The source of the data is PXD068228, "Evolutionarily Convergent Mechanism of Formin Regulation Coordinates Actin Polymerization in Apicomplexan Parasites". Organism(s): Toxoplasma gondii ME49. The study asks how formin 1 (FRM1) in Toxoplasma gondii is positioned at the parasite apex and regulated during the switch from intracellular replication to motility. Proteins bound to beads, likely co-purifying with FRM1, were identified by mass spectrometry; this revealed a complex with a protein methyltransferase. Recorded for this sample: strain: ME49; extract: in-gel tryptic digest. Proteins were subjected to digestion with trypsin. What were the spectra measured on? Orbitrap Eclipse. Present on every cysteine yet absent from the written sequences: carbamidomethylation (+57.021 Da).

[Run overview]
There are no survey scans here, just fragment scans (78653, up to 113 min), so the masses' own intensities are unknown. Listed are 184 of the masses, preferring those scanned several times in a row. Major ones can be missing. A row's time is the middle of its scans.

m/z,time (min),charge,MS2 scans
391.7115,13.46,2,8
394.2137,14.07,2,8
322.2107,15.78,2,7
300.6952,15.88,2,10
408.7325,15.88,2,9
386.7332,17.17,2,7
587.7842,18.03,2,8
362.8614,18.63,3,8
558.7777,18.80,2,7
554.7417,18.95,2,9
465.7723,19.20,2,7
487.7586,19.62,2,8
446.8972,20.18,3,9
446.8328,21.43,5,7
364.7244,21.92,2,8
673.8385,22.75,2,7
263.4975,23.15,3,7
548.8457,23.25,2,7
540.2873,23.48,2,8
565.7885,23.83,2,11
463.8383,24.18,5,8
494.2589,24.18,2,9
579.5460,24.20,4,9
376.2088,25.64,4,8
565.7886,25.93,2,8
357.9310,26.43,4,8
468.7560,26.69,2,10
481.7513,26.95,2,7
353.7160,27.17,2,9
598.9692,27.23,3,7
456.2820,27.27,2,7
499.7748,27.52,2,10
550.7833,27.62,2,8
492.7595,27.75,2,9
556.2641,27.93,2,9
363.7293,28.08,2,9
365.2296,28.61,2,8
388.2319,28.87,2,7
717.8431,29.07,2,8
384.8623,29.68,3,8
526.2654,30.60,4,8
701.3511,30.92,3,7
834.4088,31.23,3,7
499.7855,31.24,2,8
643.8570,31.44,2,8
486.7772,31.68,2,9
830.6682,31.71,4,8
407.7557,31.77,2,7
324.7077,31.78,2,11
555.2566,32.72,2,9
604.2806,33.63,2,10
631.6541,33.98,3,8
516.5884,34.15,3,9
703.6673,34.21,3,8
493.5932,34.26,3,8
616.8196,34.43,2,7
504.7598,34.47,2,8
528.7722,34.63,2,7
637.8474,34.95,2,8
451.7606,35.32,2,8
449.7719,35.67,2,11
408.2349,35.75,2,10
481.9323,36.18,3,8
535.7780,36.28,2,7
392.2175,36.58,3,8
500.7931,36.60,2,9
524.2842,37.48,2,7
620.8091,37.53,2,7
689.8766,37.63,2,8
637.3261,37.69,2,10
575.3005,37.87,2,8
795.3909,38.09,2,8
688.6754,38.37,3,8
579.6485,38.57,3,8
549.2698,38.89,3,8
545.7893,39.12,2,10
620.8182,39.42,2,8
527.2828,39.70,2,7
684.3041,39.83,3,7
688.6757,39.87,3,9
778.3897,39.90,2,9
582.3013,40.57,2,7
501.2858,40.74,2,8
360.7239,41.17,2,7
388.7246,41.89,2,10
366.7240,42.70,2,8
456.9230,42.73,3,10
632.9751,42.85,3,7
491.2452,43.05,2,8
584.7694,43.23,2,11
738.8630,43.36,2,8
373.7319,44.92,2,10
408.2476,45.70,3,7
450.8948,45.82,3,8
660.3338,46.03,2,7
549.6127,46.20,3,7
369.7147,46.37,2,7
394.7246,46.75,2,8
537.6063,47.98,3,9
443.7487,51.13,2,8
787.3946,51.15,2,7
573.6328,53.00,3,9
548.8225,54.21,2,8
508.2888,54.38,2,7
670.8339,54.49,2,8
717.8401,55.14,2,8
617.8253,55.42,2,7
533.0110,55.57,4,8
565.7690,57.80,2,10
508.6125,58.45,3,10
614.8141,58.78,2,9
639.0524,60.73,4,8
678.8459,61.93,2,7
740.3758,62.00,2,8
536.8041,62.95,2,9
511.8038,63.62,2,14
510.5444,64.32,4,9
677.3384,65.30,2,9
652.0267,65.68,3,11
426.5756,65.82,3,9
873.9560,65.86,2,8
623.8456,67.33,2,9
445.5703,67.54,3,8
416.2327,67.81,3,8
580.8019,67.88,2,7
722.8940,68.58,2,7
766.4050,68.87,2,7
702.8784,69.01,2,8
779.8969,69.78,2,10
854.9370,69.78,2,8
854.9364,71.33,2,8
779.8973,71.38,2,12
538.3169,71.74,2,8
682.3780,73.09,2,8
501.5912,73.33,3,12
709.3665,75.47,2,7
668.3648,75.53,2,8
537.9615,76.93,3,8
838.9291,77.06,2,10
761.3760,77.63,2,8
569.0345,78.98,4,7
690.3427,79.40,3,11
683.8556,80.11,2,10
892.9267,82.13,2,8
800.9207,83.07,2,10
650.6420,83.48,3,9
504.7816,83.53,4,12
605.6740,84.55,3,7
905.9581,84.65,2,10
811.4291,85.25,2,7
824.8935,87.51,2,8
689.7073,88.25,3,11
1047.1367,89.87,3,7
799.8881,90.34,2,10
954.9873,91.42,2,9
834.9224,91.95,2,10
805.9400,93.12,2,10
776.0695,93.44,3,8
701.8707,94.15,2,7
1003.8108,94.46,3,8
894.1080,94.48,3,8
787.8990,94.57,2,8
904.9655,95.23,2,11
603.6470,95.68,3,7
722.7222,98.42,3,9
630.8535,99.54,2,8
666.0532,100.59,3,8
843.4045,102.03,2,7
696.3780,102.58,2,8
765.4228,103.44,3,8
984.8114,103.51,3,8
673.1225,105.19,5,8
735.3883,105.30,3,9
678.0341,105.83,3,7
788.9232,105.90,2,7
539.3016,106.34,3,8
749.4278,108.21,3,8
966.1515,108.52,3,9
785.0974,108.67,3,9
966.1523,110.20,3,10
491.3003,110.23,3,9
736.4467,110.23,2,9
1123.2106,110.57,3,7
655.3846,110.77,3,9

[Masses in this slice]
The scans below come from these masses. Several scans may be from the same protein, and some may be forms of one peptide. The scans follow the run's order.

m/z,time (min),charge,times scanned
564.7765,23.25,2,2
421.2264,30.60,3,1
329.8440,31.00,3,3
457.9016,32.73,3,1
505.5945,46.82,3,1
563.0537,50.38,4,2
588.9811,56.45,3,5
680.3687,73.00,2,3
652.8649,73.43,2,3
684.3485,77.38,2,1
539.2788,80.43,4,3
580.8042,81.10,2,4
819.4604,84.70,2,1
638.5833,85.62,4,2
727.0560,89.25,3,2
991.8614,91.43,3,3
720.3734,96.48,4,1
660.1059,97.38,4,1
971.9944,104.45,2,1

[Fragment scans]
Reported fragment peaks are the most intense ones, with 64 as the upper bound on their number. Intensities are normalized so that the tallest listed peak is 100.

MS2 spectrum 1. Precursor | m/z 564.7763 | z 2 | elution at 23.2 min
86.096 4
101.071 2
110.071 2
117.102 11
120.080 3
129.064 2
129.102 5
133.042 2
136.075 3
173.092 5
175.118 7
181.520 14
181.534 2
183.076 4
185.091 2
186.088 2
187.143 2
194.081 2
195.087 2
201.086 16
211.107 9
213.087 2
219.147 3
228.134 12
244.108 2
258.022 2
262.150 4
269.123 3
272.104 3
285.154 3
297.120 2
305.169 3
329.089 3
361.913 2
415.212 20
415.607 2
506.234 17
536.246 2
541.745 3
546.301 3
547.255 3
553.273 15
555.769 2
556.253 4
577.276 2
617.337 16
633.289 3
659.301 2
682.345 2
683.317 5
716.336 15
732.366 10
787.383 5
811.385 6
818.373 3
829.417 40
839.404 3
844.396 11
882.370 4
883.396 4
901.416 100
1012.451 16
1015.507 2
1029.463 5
Peak identities: immonium Q at 101.071, immonium F at 120.080, internal GA at 129.064, immonium Y at 136.075, y1 at 175.118, internal QG at 186.088, b2-NH3 at 211.107, b2 at 228.134, b3 at 285.154, y10-H2O^2+ at 506.234, y5-NH3 at 536.246, y5 at 553.273, precursor-H2O^2+ at 555.769, precursor-NH3^2+ at 556.253, b7 at 633.289, y6 at 716.336, y7 at 787.383, y8 at 844.396, y9-H2O at 883.396, y9 at 901.416, y10-NH3 at 1012.451, y10 at 1029.463
Putative IDs:
1) VQGGAYGSSFR, probability 0.99
Likely co-fragmented peptide: EAVPDASANVR, charge 2, m/z 564.79; its peaks: b2 at 201.086, y5 at 546.301, y6 at 617.337, y7 at 732.366, y8 at 829.417

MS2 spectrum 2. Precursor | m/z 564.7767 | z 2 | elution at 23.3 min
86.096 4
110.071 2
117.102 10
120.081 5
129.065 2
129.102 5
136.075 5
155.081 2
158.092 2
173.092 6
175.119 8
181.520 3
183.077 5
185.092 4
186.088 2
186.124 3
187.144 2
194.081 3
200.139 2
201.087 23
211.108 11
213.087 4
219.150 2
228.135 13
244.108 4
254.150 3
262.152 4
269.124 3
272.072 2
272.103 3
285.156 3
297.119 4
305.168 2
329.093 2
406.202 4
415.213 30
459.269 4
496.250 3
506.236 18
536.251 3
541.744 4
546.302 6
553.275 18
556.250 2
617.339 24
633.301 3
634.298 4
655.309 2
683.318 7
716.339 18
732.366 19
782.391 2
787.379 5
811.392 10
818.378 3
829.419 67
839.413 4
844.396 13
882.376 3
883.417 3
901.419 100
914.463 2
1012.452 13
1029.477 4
Same precursor as scan 1 and at about the same time. The peaks in common include that scan's b7, y1, y5, y6, y7, y8, y9 and y10.
Peak identities: immonium F at 120.081, internal GA at 129.065, immonium Y at 136.075, y1-NH3 at 158.092, y1 at 175.119, internal QG at 186.088, a2 at 200.139, b2-NH3 at 211.108, b2 at 228.135, b3 at 285.156, y4 at 496.250, y10-H2O^2+ at 506.236, y5-NH3 at 536.251, y5 at 553.275, b7 at 633.301, y6 at 716.339, y7 at 787.379, y8 at 844.396, y9 at 901.419, y10-NH3 at 1012.452, y10 at 1029.477
Putative IDs:
1) VQGGAYGSSFR, probability 0.99
Likely co-fragmented peptide: EAVPDASANVR, charge 2, m/z 564.79; its peaks: b2 at 201.087, y4 at 459.269, y5 at 546.302, y6 at 617.339, y7 at 732.366, y8 at 829.419

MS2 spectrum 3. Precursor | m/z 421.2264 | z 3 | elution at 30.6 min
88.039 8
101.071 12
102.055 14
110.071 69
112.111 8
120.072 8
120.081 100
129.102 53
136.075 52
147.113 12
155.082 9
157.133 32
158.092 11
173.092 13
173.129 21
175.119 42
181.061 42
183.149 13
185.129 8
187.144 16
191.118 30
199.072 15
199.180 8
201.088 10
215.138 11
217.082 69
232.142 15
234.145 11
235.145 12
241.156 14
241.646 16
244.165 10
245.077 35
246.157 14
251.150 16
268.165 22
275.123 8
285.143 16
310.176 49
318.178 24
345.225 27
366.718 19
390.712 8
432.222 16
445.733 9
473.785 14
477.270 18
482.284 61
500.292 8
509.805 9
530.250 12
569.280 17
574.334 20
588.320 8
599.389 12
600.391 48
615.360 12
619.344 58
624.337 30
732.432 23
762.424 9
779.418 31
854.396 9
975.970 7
Peak identities: a1 at 88.039, immonium E at 102.055, immonium H at 110.071, y1-NH3 at 158.092, y1 at 175.119, a2 at 217.082, y2 at 232.142, y4^2+ at 241.646, b2 at 245.077, y5^2+ at 310.176, y3 at 345.225, y6^2+ at 366.718, y8^2+ at 473.785, y4 at 482.284, y9-H2O^2+ at 500.292, b5 at 530.250, y5 at 619.344, y6 at 732.432
Putative IDs:
1) DEATLIHHIGR, probability 0.99

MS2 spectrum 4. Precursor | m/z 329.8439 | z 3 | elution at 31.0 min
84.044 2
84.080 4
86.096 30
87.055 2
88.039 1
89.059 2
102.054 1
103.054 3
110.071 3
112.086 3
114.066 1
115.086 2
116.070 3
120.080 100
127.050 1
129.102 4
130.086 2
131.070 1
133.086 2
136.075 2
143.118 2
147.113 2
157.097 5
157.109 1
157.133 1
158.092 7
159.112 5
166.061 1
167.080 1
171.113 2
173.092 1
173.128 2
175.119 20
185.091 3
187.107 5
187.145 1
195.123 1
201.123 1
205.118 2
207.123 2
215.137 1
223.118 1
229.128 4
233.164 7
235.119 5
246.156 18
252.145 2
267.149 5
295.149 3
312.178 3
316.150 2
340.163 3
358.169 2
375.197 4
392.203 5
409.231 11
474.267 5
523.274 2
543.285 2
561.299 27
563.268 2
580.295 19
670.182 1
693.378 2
Peak identities: immonium L/I at 86.096, immonium N at 87.055, immonium H at 110.071, immonium R-NH3 at 112.086, immonium F at 120.080, internal IG-CO at 143.118, y1-H2O at 157.109, y1-NH3 at 158.092, internal IG at 171.113, y1 at 175.119, y3^2+ at 205.118, internal PH-CO at 207.123, internal PH at 235.119, a2 at 267.149, y2 at 312.178, y3-NH3 at 392.203, y3 at 409.231, y4 at 523.274, y5-NH3 at 563.268, y5 at 580.295, y6 at 693.378
Putative IDs:
1) FFIGNPHR, probability 0.99

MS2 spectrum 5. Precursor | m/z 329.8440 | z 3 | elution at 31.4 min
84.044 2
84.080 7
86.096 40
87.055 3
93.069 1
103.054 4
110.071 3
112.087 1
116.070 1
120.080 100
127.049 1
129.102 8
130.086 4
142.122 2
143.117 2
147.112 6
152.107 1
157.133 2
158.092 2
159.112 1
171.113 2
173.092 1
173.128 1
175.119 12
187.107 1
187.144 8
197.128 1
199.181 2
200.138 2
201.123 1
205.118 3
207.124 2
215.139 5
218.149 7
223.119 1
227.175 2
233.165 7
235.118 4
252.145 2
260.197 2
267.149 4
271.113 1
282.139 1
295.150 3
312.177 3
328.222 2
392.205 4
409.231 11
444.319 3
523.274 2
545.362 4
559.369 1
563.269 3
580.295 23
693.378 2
Same precursor as scan 4 and at about the same time. The peaks in common include scan 4's y1, y2, y3, y3^2+, y4, y5 and y6.
Peak identities: immonium L/I at 86.096, immonium N at 87.055, immonium H at 110.071, immonium R-NH3 at 112.087, immonium F at 120.080, internal IG-CO at 143.117, y1-NH3 at 158.092, internal IG at 171.113, y1 at 175.119, y3^2+ at 205.118, internal PH-CO at 207.124, internal PH at 235.118, a2 at 267.149, y5-NH3^2+ at 282.139, y2-NH3 at 295.150, y2 at 312.177, y3-NH3 at 392.205, y3 at 409.231, y4 at 523.274, y5-NH3 at 563.269, y5 at 580.295, y6 at 693.378
Putative IDs:
1) FFIGNPHR, probability 0.99

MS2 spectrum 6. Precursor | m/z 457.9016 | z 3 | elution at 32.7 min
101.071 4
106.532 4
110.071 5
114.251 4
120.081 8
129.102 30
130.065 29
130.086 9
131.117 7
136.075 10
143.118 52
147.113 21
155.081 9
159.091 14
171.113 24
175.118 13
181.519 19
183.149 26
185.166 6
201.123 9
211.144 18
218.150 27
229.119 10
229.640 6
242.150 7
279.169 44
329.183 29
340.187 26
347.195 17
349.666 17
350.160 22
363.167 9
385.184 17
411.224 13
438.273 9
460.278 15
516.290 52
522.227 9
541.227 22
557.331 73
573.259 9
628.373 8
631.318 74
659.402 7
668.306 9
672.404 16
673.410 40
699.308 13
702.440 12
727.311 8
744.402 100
Peak identities: a1 at 101.071, y1-H2O at 129.102, y1-NH3 at 130.086, y1 at 147.113, immonium W at 159.091, y2-NH3 at 201.123, y2 at 218.150, y5^2+ at 279.169, y3-H2O at 329.183, internal PIE at 340.187, y3 at 347.195, internal APIE at 411.224, y4 at 460.278, b5-NH3 at 541.227, y5 at 557.331, y6 at 628.373, b6-NH3 at 727.311
Putative IDs:
1) QADKDWAPIEAK, probability 0.99

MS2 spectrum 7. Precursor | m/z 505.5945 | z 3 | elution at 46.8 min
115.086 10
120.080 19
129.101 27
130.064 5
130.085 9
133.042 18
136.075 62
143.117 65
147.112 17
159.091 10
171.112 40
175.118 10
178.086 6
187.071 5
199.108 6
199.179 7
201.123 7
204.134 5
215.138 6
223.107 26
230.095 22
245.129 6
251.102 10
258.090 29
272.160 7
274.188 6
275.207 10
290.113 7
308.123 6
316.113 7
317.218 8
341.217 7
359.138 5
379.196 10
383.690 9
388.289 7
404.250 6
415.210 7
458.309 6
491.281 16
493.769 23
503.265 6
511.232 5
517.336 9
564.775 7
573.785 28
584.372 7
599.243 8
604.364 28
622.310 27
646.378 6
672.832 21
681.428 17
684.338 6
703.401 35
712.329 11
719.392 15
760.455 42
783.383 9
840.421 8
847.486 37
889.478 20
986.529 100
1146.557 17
Peak identities: y1-H2O at 129.101, y1-NH3 at 130.085, immonium C(cam) at 133.042, a2 at 143.117, y1 at 147.112, immonium W at 159.091, b2 at 171.112, internal GE at 187.071, internal TP at 199.108, internal VT at 201.123, internal PC-CO at 230.095, internal PC at 258.090, b3 at 272.160, y2 at 275.207, internal GEE at 316.113, internal TPC at 359.138, y3 at 388.289, y10^3+ at 415.210, y8^2+ at 493.769, b5-H2O at 511.232, y4 at 517.336, y9-H2O^2+ at 564.775, y9^2+ at 573.785, internal PWGEE at 599.243, y10^2+ at 622.310, y5 at 646.378, y11^2+ at 672.832, y6 at 703.401, internal PWGEEL at 712.329, y7 at 889.478, y8 at 986.529, y9 at 1146.557
Putative IDs:
1) AVTPCPWGEELKK, probability 0.99

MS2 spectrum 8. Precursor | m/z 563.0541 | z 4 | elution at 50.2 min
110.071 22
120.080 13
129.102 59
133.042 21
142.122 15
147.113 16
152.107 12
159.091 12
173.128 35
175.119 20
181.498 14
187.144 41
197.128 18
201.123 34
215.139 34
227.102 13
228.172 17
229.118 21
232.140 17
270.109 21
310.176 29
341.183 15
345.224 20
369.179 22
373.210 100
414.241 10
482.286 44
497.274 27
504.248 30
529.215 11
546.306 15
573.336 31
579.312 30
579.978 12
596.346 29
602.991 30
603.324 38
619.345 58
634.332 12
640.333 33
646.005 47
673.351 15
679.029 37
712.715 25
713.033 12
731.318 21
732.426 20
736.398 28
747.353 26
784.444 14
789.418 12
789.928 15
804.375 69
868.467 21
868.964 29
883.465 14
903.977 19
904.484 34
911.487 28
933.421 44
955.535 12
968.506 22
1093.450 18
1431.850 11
Compared with scan 3, this peptide measures about 987.53 Da heavier. The peaks in common include scan 3's y1, y2, y3, y4, y5, y5^2+ and y6.
Peak identities: immonium H at 110.071, y1 at 175.119, a2 at 187.144, b2-H2O at 197.128, b2 at 215.139, y2 at 232.140, y5^2+ at 310.176, y3 at 345.224, y4 at 482.286, y16^3+ at 579.312, y17^3+ at 602.991, y17^3+ isotope at 603.324, y5 at 619.345, y18^3+ at 646.005, b19^3+ at 673.351, y19^3+ at 679.029, y20^3+ at 712.715, y6 at 732.426, y14^2+ at 789.418, y16^2+ at 868.467, y16^2+ isotope at 868.964, y17^2+ at 903.977, y17^2+ isotope at 904.484, y18^2+ at 968.506
Putative IDs:
1) LTVEAGTSTKDEATLIHHIGR, probability 0.99
Likely co-fragmented peptide: KVPGDVCEGGWMPEK, charge 3, m/z 563.60; its peaks: y1 at 147.113, b2 at 228.172, y3 at 373.210, b5 at 497.274, y4 at 504.248, b6 at 596.346, y6 at 747.353, y7 at 804.375, y8 at 933.421, y9 at 1093.450

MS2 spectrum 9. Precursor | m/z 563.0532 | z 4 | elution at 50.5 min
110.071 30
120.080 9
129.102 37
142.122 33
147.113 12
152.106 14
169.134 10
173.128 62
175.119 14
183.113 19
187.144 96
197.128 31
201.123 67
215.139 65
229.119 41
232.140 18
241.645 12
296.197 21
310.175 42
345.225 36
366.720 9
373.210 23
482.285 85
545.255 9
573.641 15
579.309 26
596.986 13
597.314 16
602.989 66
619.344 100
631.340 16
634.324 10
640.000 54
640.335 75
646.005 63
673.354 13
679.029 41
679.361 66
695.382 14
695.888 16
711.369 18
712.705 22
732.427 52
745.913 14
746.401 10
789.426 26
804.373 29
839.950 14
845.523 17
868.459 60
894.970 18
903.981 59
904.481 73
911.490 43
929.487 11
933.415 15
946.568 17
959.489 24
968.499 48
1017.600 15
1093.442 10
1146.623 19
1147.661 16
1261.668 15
Same precursor as scan 8 and at about the same time. Recurring here: that scan's y16^2+, y16^3+, y17^2+, y17^3+, y18^2+, y18^3+, y19^3+ and y20^3+.
Peak identities: immonium H at 110.071, internal TV-CO at 173.128, y1 at 175.119, internal TV-H2O at 183.113, a2 at 187.144, b2-H2O at 197.128, internal TV at 201.123, b2 at 215.139, internal VE at 229.119, y2 at 232.140, y4^2+ at 241.645, b3-H2O at 296.197, y5^2+ at 310.175, y3 at 345.225, y6^2+ at 366.720, y4 at 482.285, y16^3+ at 579.309, y17^3+ at 602.989, y5 at 619.344, y11^2+ at 631.340, y18^3+ at 646.005, b19^3+ at 673.354, y19^3+ at 679.029, y19^3+ isotope at 679.361, y12^2+ at 695.382, y12^2+ isotope at 695.888, y20^3+ at 712.705, y6 at 732.427, y13^2+ at 745.913, y14^2+ at 789.426, y15^2+ at 839.950, y7 at 845.523, y16^2+ at 868.459, y17-H2O^2+ at 894.970, y17^2+ at 903.981, y17^2+ isotope at 904.481, y8 at 946.568, y18-H2O^2+ at 959.489, y18^2+ at 968.499, y9 at 1017.600, y10 at 1146.623, y11 at 1261.668
Putative IDs:
1) LTVEAGTSTKDEATLIHHIGR, probability 0.99
Likely co-fragmented peptide: KVPGDVCEGGWMPEK, charge 3, m/z 563.60; its peaks: y1 at 147.113, y3 at 373.210, y7 at 804.373, y8 at 933.415, y9 at 1093.442

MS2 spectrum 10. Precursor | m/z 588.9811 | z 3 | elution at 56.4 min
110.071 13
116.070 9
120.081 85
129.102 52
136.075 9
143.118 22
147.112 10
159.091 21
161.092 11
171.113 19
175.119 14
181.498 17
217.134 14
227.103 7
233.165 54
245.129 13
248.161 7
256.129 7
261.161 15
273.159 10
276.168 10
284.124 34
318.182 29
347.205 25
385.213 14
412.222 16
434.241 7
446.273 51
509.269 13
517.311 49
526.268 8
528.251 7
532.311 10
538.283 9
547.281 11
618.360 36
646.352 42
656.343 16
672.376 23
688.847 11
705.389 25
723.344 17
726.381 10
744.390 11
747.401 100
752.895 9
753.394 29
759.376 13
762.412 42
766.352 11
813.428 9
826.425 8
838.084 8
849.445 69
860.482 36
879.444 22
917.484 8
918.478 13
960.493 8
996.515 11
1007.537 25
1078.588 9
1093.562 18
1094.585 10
Peak identities: immonium F at 120.081, internal AV-CO at 143.118, internal AV at 171.113, y1 at 175.119, internal PF-CO at 217.134, internal EP at 227.103, a2 at 233.165, internal PF at 245.129, b2 at 261.161, y2 at 276.168, internal PGE at 284.124, y3 at 347.205, b7^2+ at 385.213, internal KPGE at 412.222, y4 at 446.273, y5 at 517.311, internal PGEPF at 528.251, y11-H2O^2+ at 538.283, y11^2+ at 547.281, y6 at 618.360, b6 at 672.376, y14^2+ at 688.847, y7 at 705.389, y15^2+ at 752.895, y8 at 762.412, y16^2+ at 826.425, y9 at 849.445, y10 at 996.515, y11 at 1093.562
Putative IDs:
1) LFKPGEPFSGSTAVATR, probability 0.99

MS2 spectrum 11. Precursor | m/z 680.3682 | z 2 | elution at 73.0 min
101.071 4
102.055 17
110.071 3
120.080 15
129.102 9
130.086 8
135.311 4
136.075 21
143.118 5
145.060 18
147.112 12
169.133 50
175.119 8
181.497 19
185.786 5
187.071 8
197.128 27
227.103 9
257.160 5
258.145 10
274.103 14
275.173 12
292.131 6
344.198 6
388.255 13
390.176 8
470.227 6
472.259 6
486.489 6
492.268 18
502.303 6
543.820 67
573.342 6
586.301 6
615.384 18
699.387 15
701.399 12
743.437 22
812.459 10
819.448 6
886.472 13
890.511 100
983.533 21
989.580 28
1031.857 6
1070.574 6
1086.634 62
Peak identities: immonium Q at 101.071, immonium E at 102.055, immonium F at 120.080, y1-H2O at 129.102, y1-NH3 at 130.086, b2 at 145.060, y1 at 147.112, internal PV-CO at 169.133, internal GE at 187.071, internal PV at 197.128, internal EP at 227.103, y2-H2O at 257.160, y2-NH3 at 258.145, b3 at 274.103, y2 at 275.173, internal PVF at 344.198, y3 at 388.255, internal FQN at 390.176, b5 at 470.227, internal PVFQ at 472.259, y9^2+ at 543.820, internal PVFQN at 586.301, y5 at 615.384, internal PVFQNL at 699.387, y6 at 743.437, y7 at 890.511, y8 at 989.580, y9 at 1086.634
Putative IDs:
1) SGEPVFQNLLQK, probability 0.99

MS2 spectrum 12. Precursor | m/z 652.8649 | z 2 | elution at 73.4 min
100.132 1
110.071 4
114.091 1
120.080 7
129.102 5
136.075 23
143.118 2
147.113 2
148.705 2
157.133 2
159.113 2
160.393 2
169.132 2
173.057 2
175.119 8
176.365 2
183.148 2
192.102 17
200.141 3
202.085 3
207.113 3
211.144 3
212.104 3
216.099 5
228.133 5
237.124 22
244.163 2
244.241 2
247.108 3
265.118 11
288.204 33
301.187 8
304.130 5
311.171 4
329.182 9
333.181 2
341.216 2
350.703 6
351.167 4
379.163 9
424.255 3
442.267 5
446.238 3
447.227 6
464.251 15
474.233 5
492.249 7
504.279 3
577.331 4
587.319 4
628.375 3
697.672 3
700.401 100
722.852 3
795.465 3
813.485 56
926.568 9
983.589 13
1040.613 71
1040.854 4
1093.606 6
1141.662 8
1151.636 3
Peak identities: immonium Y at 136.075, y1 at 175.119, internal LP-CO at 183.148, internal LP at 211.144, internal TGG at 216.099, internal GGI at 228.133, a2 at 237.124, b2-H2O at 247.108, b2 at 265.118, y2 at 288.204, b3-H2O at 304.130, internal TGGI at 329.182, y6^2+ at 350.703, a4 at 351.167, b4 at 379.163, a5 at 464.251, b5-H2O at 474.233, b5 at 492.249, y4 at 504.279, b6-H2O at 587.319, y6 at 700.401, y7 at 813.485, y8 at 926.568, y9 at 983.589, y10 at 1040.613, y11 at 1141.662
Putative IDs:
1) YTGGILPVTDIR, probability 0.99

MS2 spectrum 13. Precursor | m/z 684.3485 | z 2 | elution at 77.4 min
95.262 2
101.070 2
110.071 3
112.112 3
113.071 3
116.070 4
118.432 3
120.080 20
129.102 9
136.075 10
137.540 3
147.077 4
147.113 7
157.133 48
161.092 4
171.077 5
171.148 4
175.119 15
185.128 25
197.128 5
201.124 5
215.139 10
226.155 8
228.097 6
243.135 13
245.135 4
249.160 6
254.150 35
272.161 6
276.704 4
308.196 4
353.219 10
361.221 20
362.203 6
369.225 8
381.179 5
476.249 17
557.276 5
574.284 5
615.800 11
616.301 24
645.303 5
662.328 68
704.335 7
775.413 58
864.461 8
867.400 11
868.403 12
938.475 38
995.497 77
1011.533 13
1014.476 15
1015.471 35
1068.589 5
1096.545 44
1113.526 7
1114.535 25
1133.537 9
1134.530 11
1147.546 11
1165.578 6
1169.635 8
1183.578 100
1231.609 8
Peak identities: immonium Y at 136.075, a2 at 157.133, y1 at 175.119, b2 at 185.128, internal LS at 201.124, b3-H2O at 254.150, b3 at 272.161, y3 at 361.221, y4 at 476.249, y5-NH3 at 645.303, y5 at 662.328, y6 at 775.413, y7 at 938.475, y8 at 995.497, y9 at 1096.545, y10 at 1183.578
Putative IDs:
1) ALSTGYIWDSVR, probability 0.90

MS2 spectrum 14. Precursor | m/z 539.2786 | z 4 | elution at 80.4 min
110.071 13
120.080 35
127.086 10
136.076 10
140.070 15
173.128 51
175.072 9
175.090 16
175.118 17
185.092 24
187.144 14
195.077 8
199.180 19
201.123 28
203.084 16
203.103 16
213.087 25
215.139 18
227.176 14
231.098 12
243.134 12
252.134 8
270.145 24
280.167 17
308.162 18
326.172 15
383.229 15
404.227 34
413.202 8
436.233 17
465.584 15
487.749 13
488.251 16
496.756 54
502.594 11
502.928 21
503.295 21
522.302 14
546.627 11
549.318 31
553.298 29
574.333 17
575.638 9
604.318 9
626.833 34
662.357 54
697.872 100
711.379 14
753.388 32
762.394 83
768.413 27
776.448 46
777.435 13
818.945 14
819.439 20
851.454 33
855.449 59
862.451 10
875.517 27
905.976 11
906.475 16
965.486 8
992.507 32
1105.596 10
Peak identities: immonium H at 110.071, immonium F at 120.080, internal LS-CO at 173.128, internal SS at 175.072, y1 at 175.118, internal TL-CO at 187.144, internal LS at 201.123, a2 at 203.103, b2-H2O at 213.087, internal TL at 215.139, b2 at 231.098, internal LE at 243.134, b3-H2O at 326.172, y4 at 404.227, b4-H2O at 413.202, y14^3+ at 465.584, y10-H2O^2+ at 487.749, y10-NH3^2+ at 488.251, y10^2+ at 496.756, y5 at 503.295, y11^2+ at 553.298, y6 at 574.333, y18^3+ at 604.318, y12^2+ at 626.833, y13^2+ at 662.357, y14^2+ at 697.872, y15-H2O^2+ at 753.388, y15^2+ at 762.394, y8 at 768.413, y16^2+ at 818.945, y16^2+ isotope at 819.439, y9 at 855.449, y17^2+ at 862.451, y18^2+ at 905.976, y18^2+ isotope at 906.475, y10 at 992.507, y11 at 1105.596
Putative IDs:
1) ETLSSLEAAFLHSGHAVAASR, probability 0.99

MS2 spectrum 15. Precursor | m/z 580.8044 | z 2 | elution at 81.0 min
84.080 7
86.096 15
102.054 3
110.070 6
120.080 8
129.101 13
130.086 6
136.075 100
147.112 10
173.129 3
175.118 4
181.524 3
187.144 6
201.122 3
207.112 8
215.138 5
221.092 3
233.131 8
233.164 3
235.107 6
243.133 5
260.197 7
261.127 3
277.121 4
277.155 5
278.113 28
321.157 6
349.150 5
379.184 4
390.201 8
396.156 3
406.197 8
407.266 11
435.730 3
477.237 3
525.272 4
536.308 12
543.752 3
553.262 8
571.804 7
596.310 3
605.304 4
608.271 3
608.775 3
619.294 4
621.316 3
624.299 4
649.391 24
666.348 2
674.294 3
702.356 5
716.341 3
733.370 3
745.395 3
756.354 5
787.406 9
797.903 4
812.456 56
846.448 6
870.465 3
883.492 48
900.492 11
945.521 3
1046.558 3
Peak identities: immonium K-NH3 at 84.080, immonium L/I at 86.096, immonium E at 102.054, immonium F at 120.080, y1-H2O at 129.101, y1-NH3 at 130.086, immonium Y at 136.075, y1 at 147.112, internal YA-CO at 207.112, internal LE-CO at 215.138, internal GY at 221.092, internal YA at 235.107, internal LE at 243.133, y2 at 260.197, internal EF at 277.121, internal YL at 277.155, b3 at 278.113, a4 at 321.157, b4 at 349.150, internal LEF at 390.201, internal YLE at 406.197, y3 at 407.266, internal AYLE at 477.237, y4 at 536.308, internal YLEF at 553.262, y5 at 649.391, y6 at 812.456, y7 at 883.492, y8 at 1046.558
Putative IDs:
1) GGYAYLEFIK, probability 0.99

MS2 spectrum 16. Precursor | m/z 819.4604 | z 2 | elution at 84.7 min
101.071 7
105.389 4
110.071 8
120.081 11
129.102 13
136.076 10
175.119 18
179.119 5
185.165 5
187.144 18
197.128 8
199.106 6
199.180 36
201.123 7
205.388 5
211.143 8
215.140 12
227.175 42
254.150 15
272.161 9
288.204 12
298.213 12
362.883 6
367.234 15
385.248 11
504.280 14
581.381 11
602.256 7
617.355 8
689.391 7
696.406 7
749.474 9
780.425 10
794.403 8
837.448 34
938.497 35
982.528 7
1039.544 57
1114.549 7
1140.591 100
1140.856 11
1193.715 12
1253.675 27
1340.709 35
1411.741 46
Peak identities: immonium Y at 136.076, y1 at 175.119, internal LT-CO at 187.144, internal LT-H2O at 197.128, a2 at 199.180, internal SL at 201.123, internal LT at 215.140, b2 at 227.175, internal LAS-H2O at 254.150, internal LAS at 272.161, y2 at 288.204, b3 at 298.213, b4-H2O at 367.234, b4 at 385.248, y4 at 504.280, y6 at 780.425, y7 at 837.448, y8 at 938.497, y9 at 1039.544, y10 at 1140.591, y11 at 1253.675, y12 at 1340.709, y13 at 1411.741
Putative IDs:
1) ILASLTTTGYISELR, probability 0.99

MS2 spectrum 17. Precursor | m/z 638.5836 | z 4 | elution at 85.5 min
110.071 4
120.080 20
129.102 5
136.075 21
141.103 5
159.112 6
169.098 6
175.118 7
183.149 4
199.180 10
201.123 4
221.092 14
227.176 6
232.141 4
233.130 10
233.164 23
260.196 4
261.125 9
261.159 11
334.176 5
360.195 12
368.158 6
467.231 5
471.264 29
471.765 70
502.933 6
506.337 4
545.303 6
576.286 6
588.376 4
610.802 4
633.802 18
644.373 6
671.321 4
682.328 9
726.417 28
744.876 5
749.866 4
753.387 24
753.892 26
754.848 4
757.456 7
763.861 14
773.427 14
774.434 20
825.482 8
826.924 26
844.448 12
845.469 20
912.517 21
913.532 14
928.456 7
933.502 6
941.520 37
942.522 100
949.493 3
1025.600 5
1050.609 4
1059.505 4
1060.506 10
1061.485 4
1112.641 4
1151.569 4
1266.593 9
Peak identities: immonium H at 110.071, immonium F at 120.080, y1-H2O at 129.102, immonium Y at 136.075, y2 at 260.196, b6-H2O^2+ at 360.195, internal GYF at 368.158, internal VGYF at 467.231, y4 at 506.337, b10^2+ at 576.286, b11^2+ at 633.802, b12^2+ at 682.328, y6 at 726.417, b13-H2O^2+ at 754.848, b13^2+ at 763.861, y7 at 825.482, y8 at 912.517, y9 at 1025.600, b10 at 1151.569, b11 at 1266.593
Putative IDs:
1) TLHEKQDEVADPYLSVGYFVLK, probability 0.90
Likely co-fragmented peptide: FIFPEDNHGVIVLAEGR, charge 3, m/z 638.34; its peaks: y1 at 175.118, y2 at 232.141, b2 at 261.159, y5 at 545.303, y6 at 644.373, y7 at 757.456, y10 at 1050.609

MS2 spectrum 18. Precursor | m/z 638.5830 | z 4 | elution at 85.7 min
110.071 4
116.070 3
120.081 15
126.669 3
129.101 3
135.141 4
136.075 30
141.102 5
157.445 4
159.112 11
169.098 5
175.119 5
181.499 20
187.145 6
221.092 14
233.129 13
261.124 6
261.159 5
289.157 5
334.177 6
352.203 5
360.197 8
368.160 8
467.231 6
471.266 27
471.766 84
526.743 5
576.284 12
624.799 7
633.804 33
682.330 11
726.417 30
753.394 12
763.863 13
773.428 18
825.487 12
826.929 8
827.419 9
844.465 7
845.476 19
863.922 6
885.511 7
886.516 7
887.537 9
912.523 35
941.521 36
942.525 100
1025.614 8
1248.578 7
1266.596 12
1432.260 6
The same precursor as scan 17 and at about the same time. Shared peaks include scan 17's b11, b11^2+, b12^2+, b13^2+, y6, y7, y8 and y9.
Peak identities: immonium H at 110.071, immonium F at 120.081, y1-H2O at 129.101, immonium Y at 136.075, a2 at 187.145, b3 at 352.203, b6-H2O^2+ at 360.197, internal GYF at 368.160, internal VGYF at 467.231, b10^2+ at 576.284, b11-H2O^2+ at 624.799, b11^2+ at 633.804, b12^2+ at 682.330, y6 at 726.417, b13^2+ at 763.863, y7 at 825.487, b15^2+ at 863.922, y8 at 912.523, y9 at 1025.614, b11-H2O at 1248.578, b11 at 1266.596
Putative IDs:
1) TLHEKQDEVADPYLSVGYFVLK, probability 0.90

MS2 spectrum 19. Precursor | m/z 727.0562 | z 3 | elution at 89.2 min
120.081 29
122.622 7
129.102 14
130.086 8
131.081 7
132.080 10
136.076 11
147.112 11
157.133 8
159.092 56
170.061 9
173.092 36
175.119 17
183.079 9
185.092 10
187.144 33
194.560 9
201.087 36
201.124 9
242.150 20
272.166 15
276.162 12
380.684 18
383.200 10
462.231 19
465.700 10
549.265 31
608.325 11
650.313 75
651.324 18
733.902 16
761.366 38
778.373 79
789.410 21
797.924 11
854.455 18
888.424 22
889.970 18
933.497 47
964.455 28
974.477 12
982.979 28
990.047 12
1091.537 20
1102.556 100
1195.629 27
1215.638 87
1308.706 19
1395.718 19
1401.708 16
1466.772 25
Peak identities: immonium F at 120.081, y1-H2O at 129.102, y1-NH3 at 130.086, y1 at 147.112, a2 at 173.092, b2-H2O at 183.079, b2 at 201.087, b4-H2O at 383.200, y5 at 651.324, y13^2+ at 733.902, y14-NH3^2+ at 789.410, y14^2+ at 797.924, y15^2+ at 854.455, y16^2+ at 889.970, y17^2+ at 933.497, y18^2+ at 990.047, y10 at 1195.629, y11 at 1308.706, y12 at 1395.718, y13 at 1466.772
Putative IDs:
1) AEISALQASLSSEKLDFLEK, probability 0.99
Likely co-fragmented peptide: TLGDRPSLFDLWQTSGETR, charge 3, m/z 727.03; its peaks: y1 at 175.119, y4 at 462.231, y5 at 549.265, y6 at 650.313, y7 at 778.373, y8 at 964.455, b10 at 1102.556, b11 at 1215.638, b12 at 1401.708

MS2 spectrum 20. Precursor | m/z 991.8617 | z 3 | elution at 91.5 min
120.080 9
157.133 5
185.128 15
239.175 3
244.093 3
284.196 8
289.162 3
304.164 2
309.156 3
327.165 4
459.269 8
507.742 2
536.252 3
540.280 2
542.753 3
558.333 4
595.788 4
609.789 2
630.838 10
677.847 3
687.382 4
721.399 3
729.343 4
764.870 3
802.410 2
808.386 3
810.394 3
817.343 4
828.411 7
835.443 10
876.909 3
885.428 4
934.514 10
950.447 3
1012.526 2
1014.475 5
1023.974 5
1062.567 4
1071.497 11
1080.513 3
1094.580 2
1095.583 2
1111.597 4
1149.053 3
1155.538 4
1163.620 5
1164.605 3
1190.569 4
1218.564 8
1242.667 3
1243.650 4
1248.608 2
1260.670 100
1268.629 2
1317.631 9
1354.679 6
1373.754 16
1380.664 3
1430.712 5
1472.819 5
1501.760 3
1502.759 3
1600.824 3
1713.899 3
Peak identities: immonium F at 120.080, a2 at 157.133, b2 at 185.128, internal GEG at 244.093, b3 at 284.196, y3 at 289.162, internal GFV at 304.164, internal PTQ-H2O at 309.156, internal PTQ at 327.165, y5 at 459.269, internal PTQVN at 540.280, y6 at 558.333, y12^2+ at 630.838, b14^2+ at 677.847, y13^2+ at 687.382, y7 at 721.399, y8 at 835.443, y9 at 934.514, b10 at 1012.526, y10 at 1062.567, b11-NH3 at 1094.580, b11-NH3 isotope at 1095.583, b11 at 1111.597, y11 at 1163.620, y12-H2O at 1242.667, y12-NH3 at 1243.650, y12 at 1260.670, b14 at 1354.679, y13 at 1373.754, y14 at 1472.819, b15 at 1501.760, b15 isotope at 1502.759, b16 at 1600.824, b17 at 1713.899
Putative IDs:
1) ALVPTKDEGTVGEGFVIPTQVNYVGLGGR, probability 0.99

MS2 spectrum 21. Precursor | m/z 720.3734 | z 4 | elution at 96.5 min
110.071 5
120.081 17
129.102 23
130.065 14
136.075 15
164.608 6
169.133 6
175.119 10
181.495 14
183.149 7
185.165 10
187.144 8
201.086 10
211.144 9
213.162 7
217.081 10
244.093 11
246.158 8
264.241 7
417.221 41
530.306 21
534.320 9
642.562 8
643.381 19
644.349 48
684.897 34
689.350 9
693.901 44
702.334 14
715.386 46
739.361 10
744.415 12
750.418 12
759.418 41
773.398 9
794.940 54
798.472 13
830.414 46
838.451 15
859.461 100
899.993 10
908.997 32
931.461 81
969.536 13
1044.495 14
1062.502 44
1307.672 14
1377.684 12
Peak identities: immonium H at 110.071, immonium F at 120.081, y1 at 175.119, a2 at 185.165, internal AE at 201.086, b4-NH3^2+ at 211.144, b2 at 213.162, internal TD at 217.081, y2 at 246.158, y4 at 417.221, y5 at 530.306, b9^2+ at 534.320, b11^2+ at 643.381, y6 at 644.349, b12-H2O^2+ at 684.897, b12^2+ at 693.901, y7 at 715.386, b13-H2O^2+ at 750.418, b13^2+ at 759.418, b14^2+ at 794.940, y8 at 830.414, b15^2+ at 859.461, b16-H2O^2+ at 899.993, b16^2+ at 908.997, y9 at 931.461, y10-H2O at 1044.495, y10 at 1062.502
Putative IDs:
1) VLKPHIHELFATMAEVMTDANLGNAR, probability 0.99

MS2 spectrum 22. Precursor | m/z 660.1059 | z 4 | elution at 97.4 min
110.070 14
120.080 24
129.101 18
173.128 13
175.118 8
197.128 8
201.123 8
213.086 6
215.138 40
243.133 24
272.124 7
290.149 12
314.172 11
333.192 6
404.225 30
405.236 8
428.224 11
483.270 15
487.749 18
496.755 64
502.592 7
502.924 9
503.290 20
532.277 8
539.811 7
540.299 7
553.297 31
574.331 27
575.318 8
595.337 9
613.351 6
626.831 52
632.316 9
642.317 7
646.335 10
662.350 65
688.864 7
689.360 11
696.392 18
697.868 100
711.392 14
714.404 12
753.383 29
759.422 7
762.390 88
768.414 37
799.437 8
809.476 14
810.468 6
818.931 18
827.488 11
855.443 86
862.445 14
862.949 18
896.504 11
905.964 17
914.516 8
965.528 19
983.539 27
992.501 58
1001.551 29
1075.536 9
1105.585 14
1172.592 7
Relative to scan 14, the neutral mass is about 483.31 Da heavier. Recurring here: scan 14's y11^2+, y12^2+, y13^2+, y14^2+, y15^2+, y16^2+, y17^2+ and y18^2+. Shifted by that mass: scan 14's b2 to 714.404 (b6 here).
Peak identities: immonium H at 110.070, immonium F at 120.080, internal LS-CO at 173.128, y1 at 175.118, internal LS at 201.123, a2 at 215.138, b2 at 243.133, internal EAA at 272.124, internal AAF at 290.149, internal LEA at 314.172, y3 at 333.192, y4 at 404.225, y9^2+ at 428.224, y10-H2O^2+ at 487.749, y10^2+ at 496.755, y5 at 503.290, y11^2+ at 553.297, y6 at 574.331, b5 at 613.351, y12^2+ at 626.831, y13^2+ at 662.350, y14-H2O^2+ at 688.864, y14-NH3^2+ at 689.360, b6-H2O at 696.392, y14^2+ at 697.868, y7 at 711.392, b6 at 714.404, y15-H2O^2+ at 753.383, y15^2+ at 762.390, y8 at 768.414, b7-H2O at 809.476, b7-NH3 at 810.468, y16^2+ at 818.931, b7 at 827.488, y9 at 855.443, y17^2+ at 862.445, y17^2+ isotope at 862.949, b8-H2O at 896.504, y18^2+ at 905.964, b8 at 914.516, b9-H2O at 983.539, y10 at 992.501, b9 at 1001.551, y11 at 1105.585
Putative IDs:
1) EILKETLSSLEAAFLHSGHAVAASR, probability 0.99

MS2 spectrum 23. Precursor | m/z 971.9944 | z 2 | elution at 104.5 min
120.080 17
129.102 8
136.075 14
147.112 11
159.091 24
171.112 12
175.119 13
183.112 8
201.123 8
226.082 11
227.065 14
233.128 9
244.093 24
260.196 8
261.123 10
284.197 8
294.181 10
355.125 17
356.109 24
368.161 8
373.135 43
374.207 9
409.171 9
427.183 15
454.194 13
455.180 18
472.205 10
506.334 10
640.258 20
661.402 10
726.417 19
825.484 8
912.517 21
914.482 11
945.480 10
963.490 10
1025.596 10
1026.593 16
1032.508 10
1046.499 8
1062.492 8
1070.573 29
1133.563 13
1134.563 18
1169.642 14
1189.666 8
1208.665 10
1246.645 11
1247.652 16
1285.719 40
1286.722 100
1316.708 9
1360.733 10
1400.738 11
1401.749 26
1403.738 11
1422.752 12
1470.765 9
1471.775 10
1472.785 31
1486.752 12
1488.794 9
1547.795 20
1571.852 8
Relative to scan 18, the neutral mass is about 608.33 Da lighter. The peaks in common include that scan's y6, y7, y8 and y9.
Peak identities: immonium F at 120.080, y1-H2O at 129.102, immonium Y at 136.075, y1 at 147.112, b2-H2O at 226.082, b2-NH3 at 227.065, b2 at 244.093, y2 at 260.196, b3-H2O at 355.125, b3-NH3 at 356.109, internal GYF at 368.161, b3 at 373.135, internal PYL at 374.207, b4-H2O at 454.194, b4-NH3 at 455.180, b4 at 472.205, y4 at 506.334, b6-H2O at 640.258, y6 at 726.417, y7 at 825.484, y8 at 912.517, precursor-NH3^2+ at 963.490, y9 at 1025.596, y11 at 1285.719, y12 at 1400.738, y13 at 1471.775
Putative IDs:
1) QDEVADPYLSVGYFVLK, probability 0.99

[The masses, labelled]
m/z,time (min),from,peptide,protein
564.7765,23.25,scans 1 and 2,VQGGAYGSSFR,Peptidase M16 inactive domain-containing protein (A0A7J6K1V2)
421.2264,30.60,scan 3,DEATLIHHIGR,Peptidase M16 inactive domain-containing protein (A0A7J6K1V2)
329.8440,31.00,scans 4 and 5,FFIGNPHR,Peptidase M16 inactive domain-containing protein (A0A7J6K1V2)
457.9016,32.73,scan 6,QADKDWAPIEAK,Peptidase M16 inactive domain-containing protein (A0A7J6K1V2)
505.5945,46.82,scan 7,AVTPCPWGEELKK,Peptidase M16 inactive domain-containing protein (A0A7J6K1V2)
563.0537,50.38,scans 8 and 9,LTVEAGTSTKDEATLIHHIGR,Peptidase M16 inactive domain-containing protein (A0A7J6K1V2)
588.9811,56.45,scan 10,LFKPGEPFSGSTAVATR,Peptidase M16 inactive domain-containing protein (A0A7J6K1V2)
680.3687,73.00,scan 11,SGEPVFQNLLQK,Peptidase M16 inactive domain-containing protein (A0A7J6K1V2)
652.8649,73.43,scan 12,YTGGILPVTDIR,Peptidase M16 inactive domain-containing protein (A0A7J6K1V2)
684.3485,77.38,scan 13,ALSTGYIWDSVR,Peptidase M16 inactive domain-containing protein (A0A7J6K1V2)
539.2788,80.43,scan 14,ETLSSLEAAFLHSGHAVAASR,Peptidase M16 inactive domain-containing protein (A0A7J6K1V2)
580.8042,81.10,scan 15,GGYAYLEFIK,Peptidase M16 inactive domain-containing protein (A0A7J6K1V2)
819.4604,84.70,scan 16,ILASLTTTGYISELR,Peptidase M16 inactive domain-containing protein (A0A7J6K1V2)
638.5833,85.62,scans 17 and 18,TLHEKQDEVADPYLSVGYFVLK,Peptidase M16 inactive domain-containing protein (A0A7J6K1V2)
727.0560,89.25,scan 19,AEISALQASLSSEKLDFLEK,Peptidase M16 inactive domain-containing protein (A0A7J6K1V2)
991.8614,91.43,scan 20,ALVPTKDEGTVGEGFVIPTQVNYVGLGGR,Peptidase M16 inactive domain-containing protein (A0A7J6K1V2)
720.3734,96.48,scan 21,VLKPHIHELFATMAEVMTDANLGNAR,Peptidase M16 inactive domain-containing protein (A0A7J6K1V2)
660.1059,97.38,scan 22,EILKETLSSLEAAFLHSGHAVAASR,Peptidase M16 inactive domain-containing protein (A0A7J6K1V2)
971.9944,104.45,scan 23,QDEVADPYLSVGYFVLK,Peptidase M16 inactive domain-containing protein (A0A7J6K1V2)

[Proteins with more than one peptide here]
- Scans 1, 2, 3, 4, 5, 6, 7, 8, 9, 10, 11, 12, 13, 14, 15, 16, 17, 18, 19, 20, 21, 22 and 23: 19 peptides of Peptidase M16 inactive domain-containing protein (TGRH88_047260, A0A7J6K1V2). These scans cover residues 1114-1133, 1154-1173, 1259-1313, 1316-1341, 1345-1394, 1399-1410, 1482-1494 and 1497-1565 of its 1742 residues.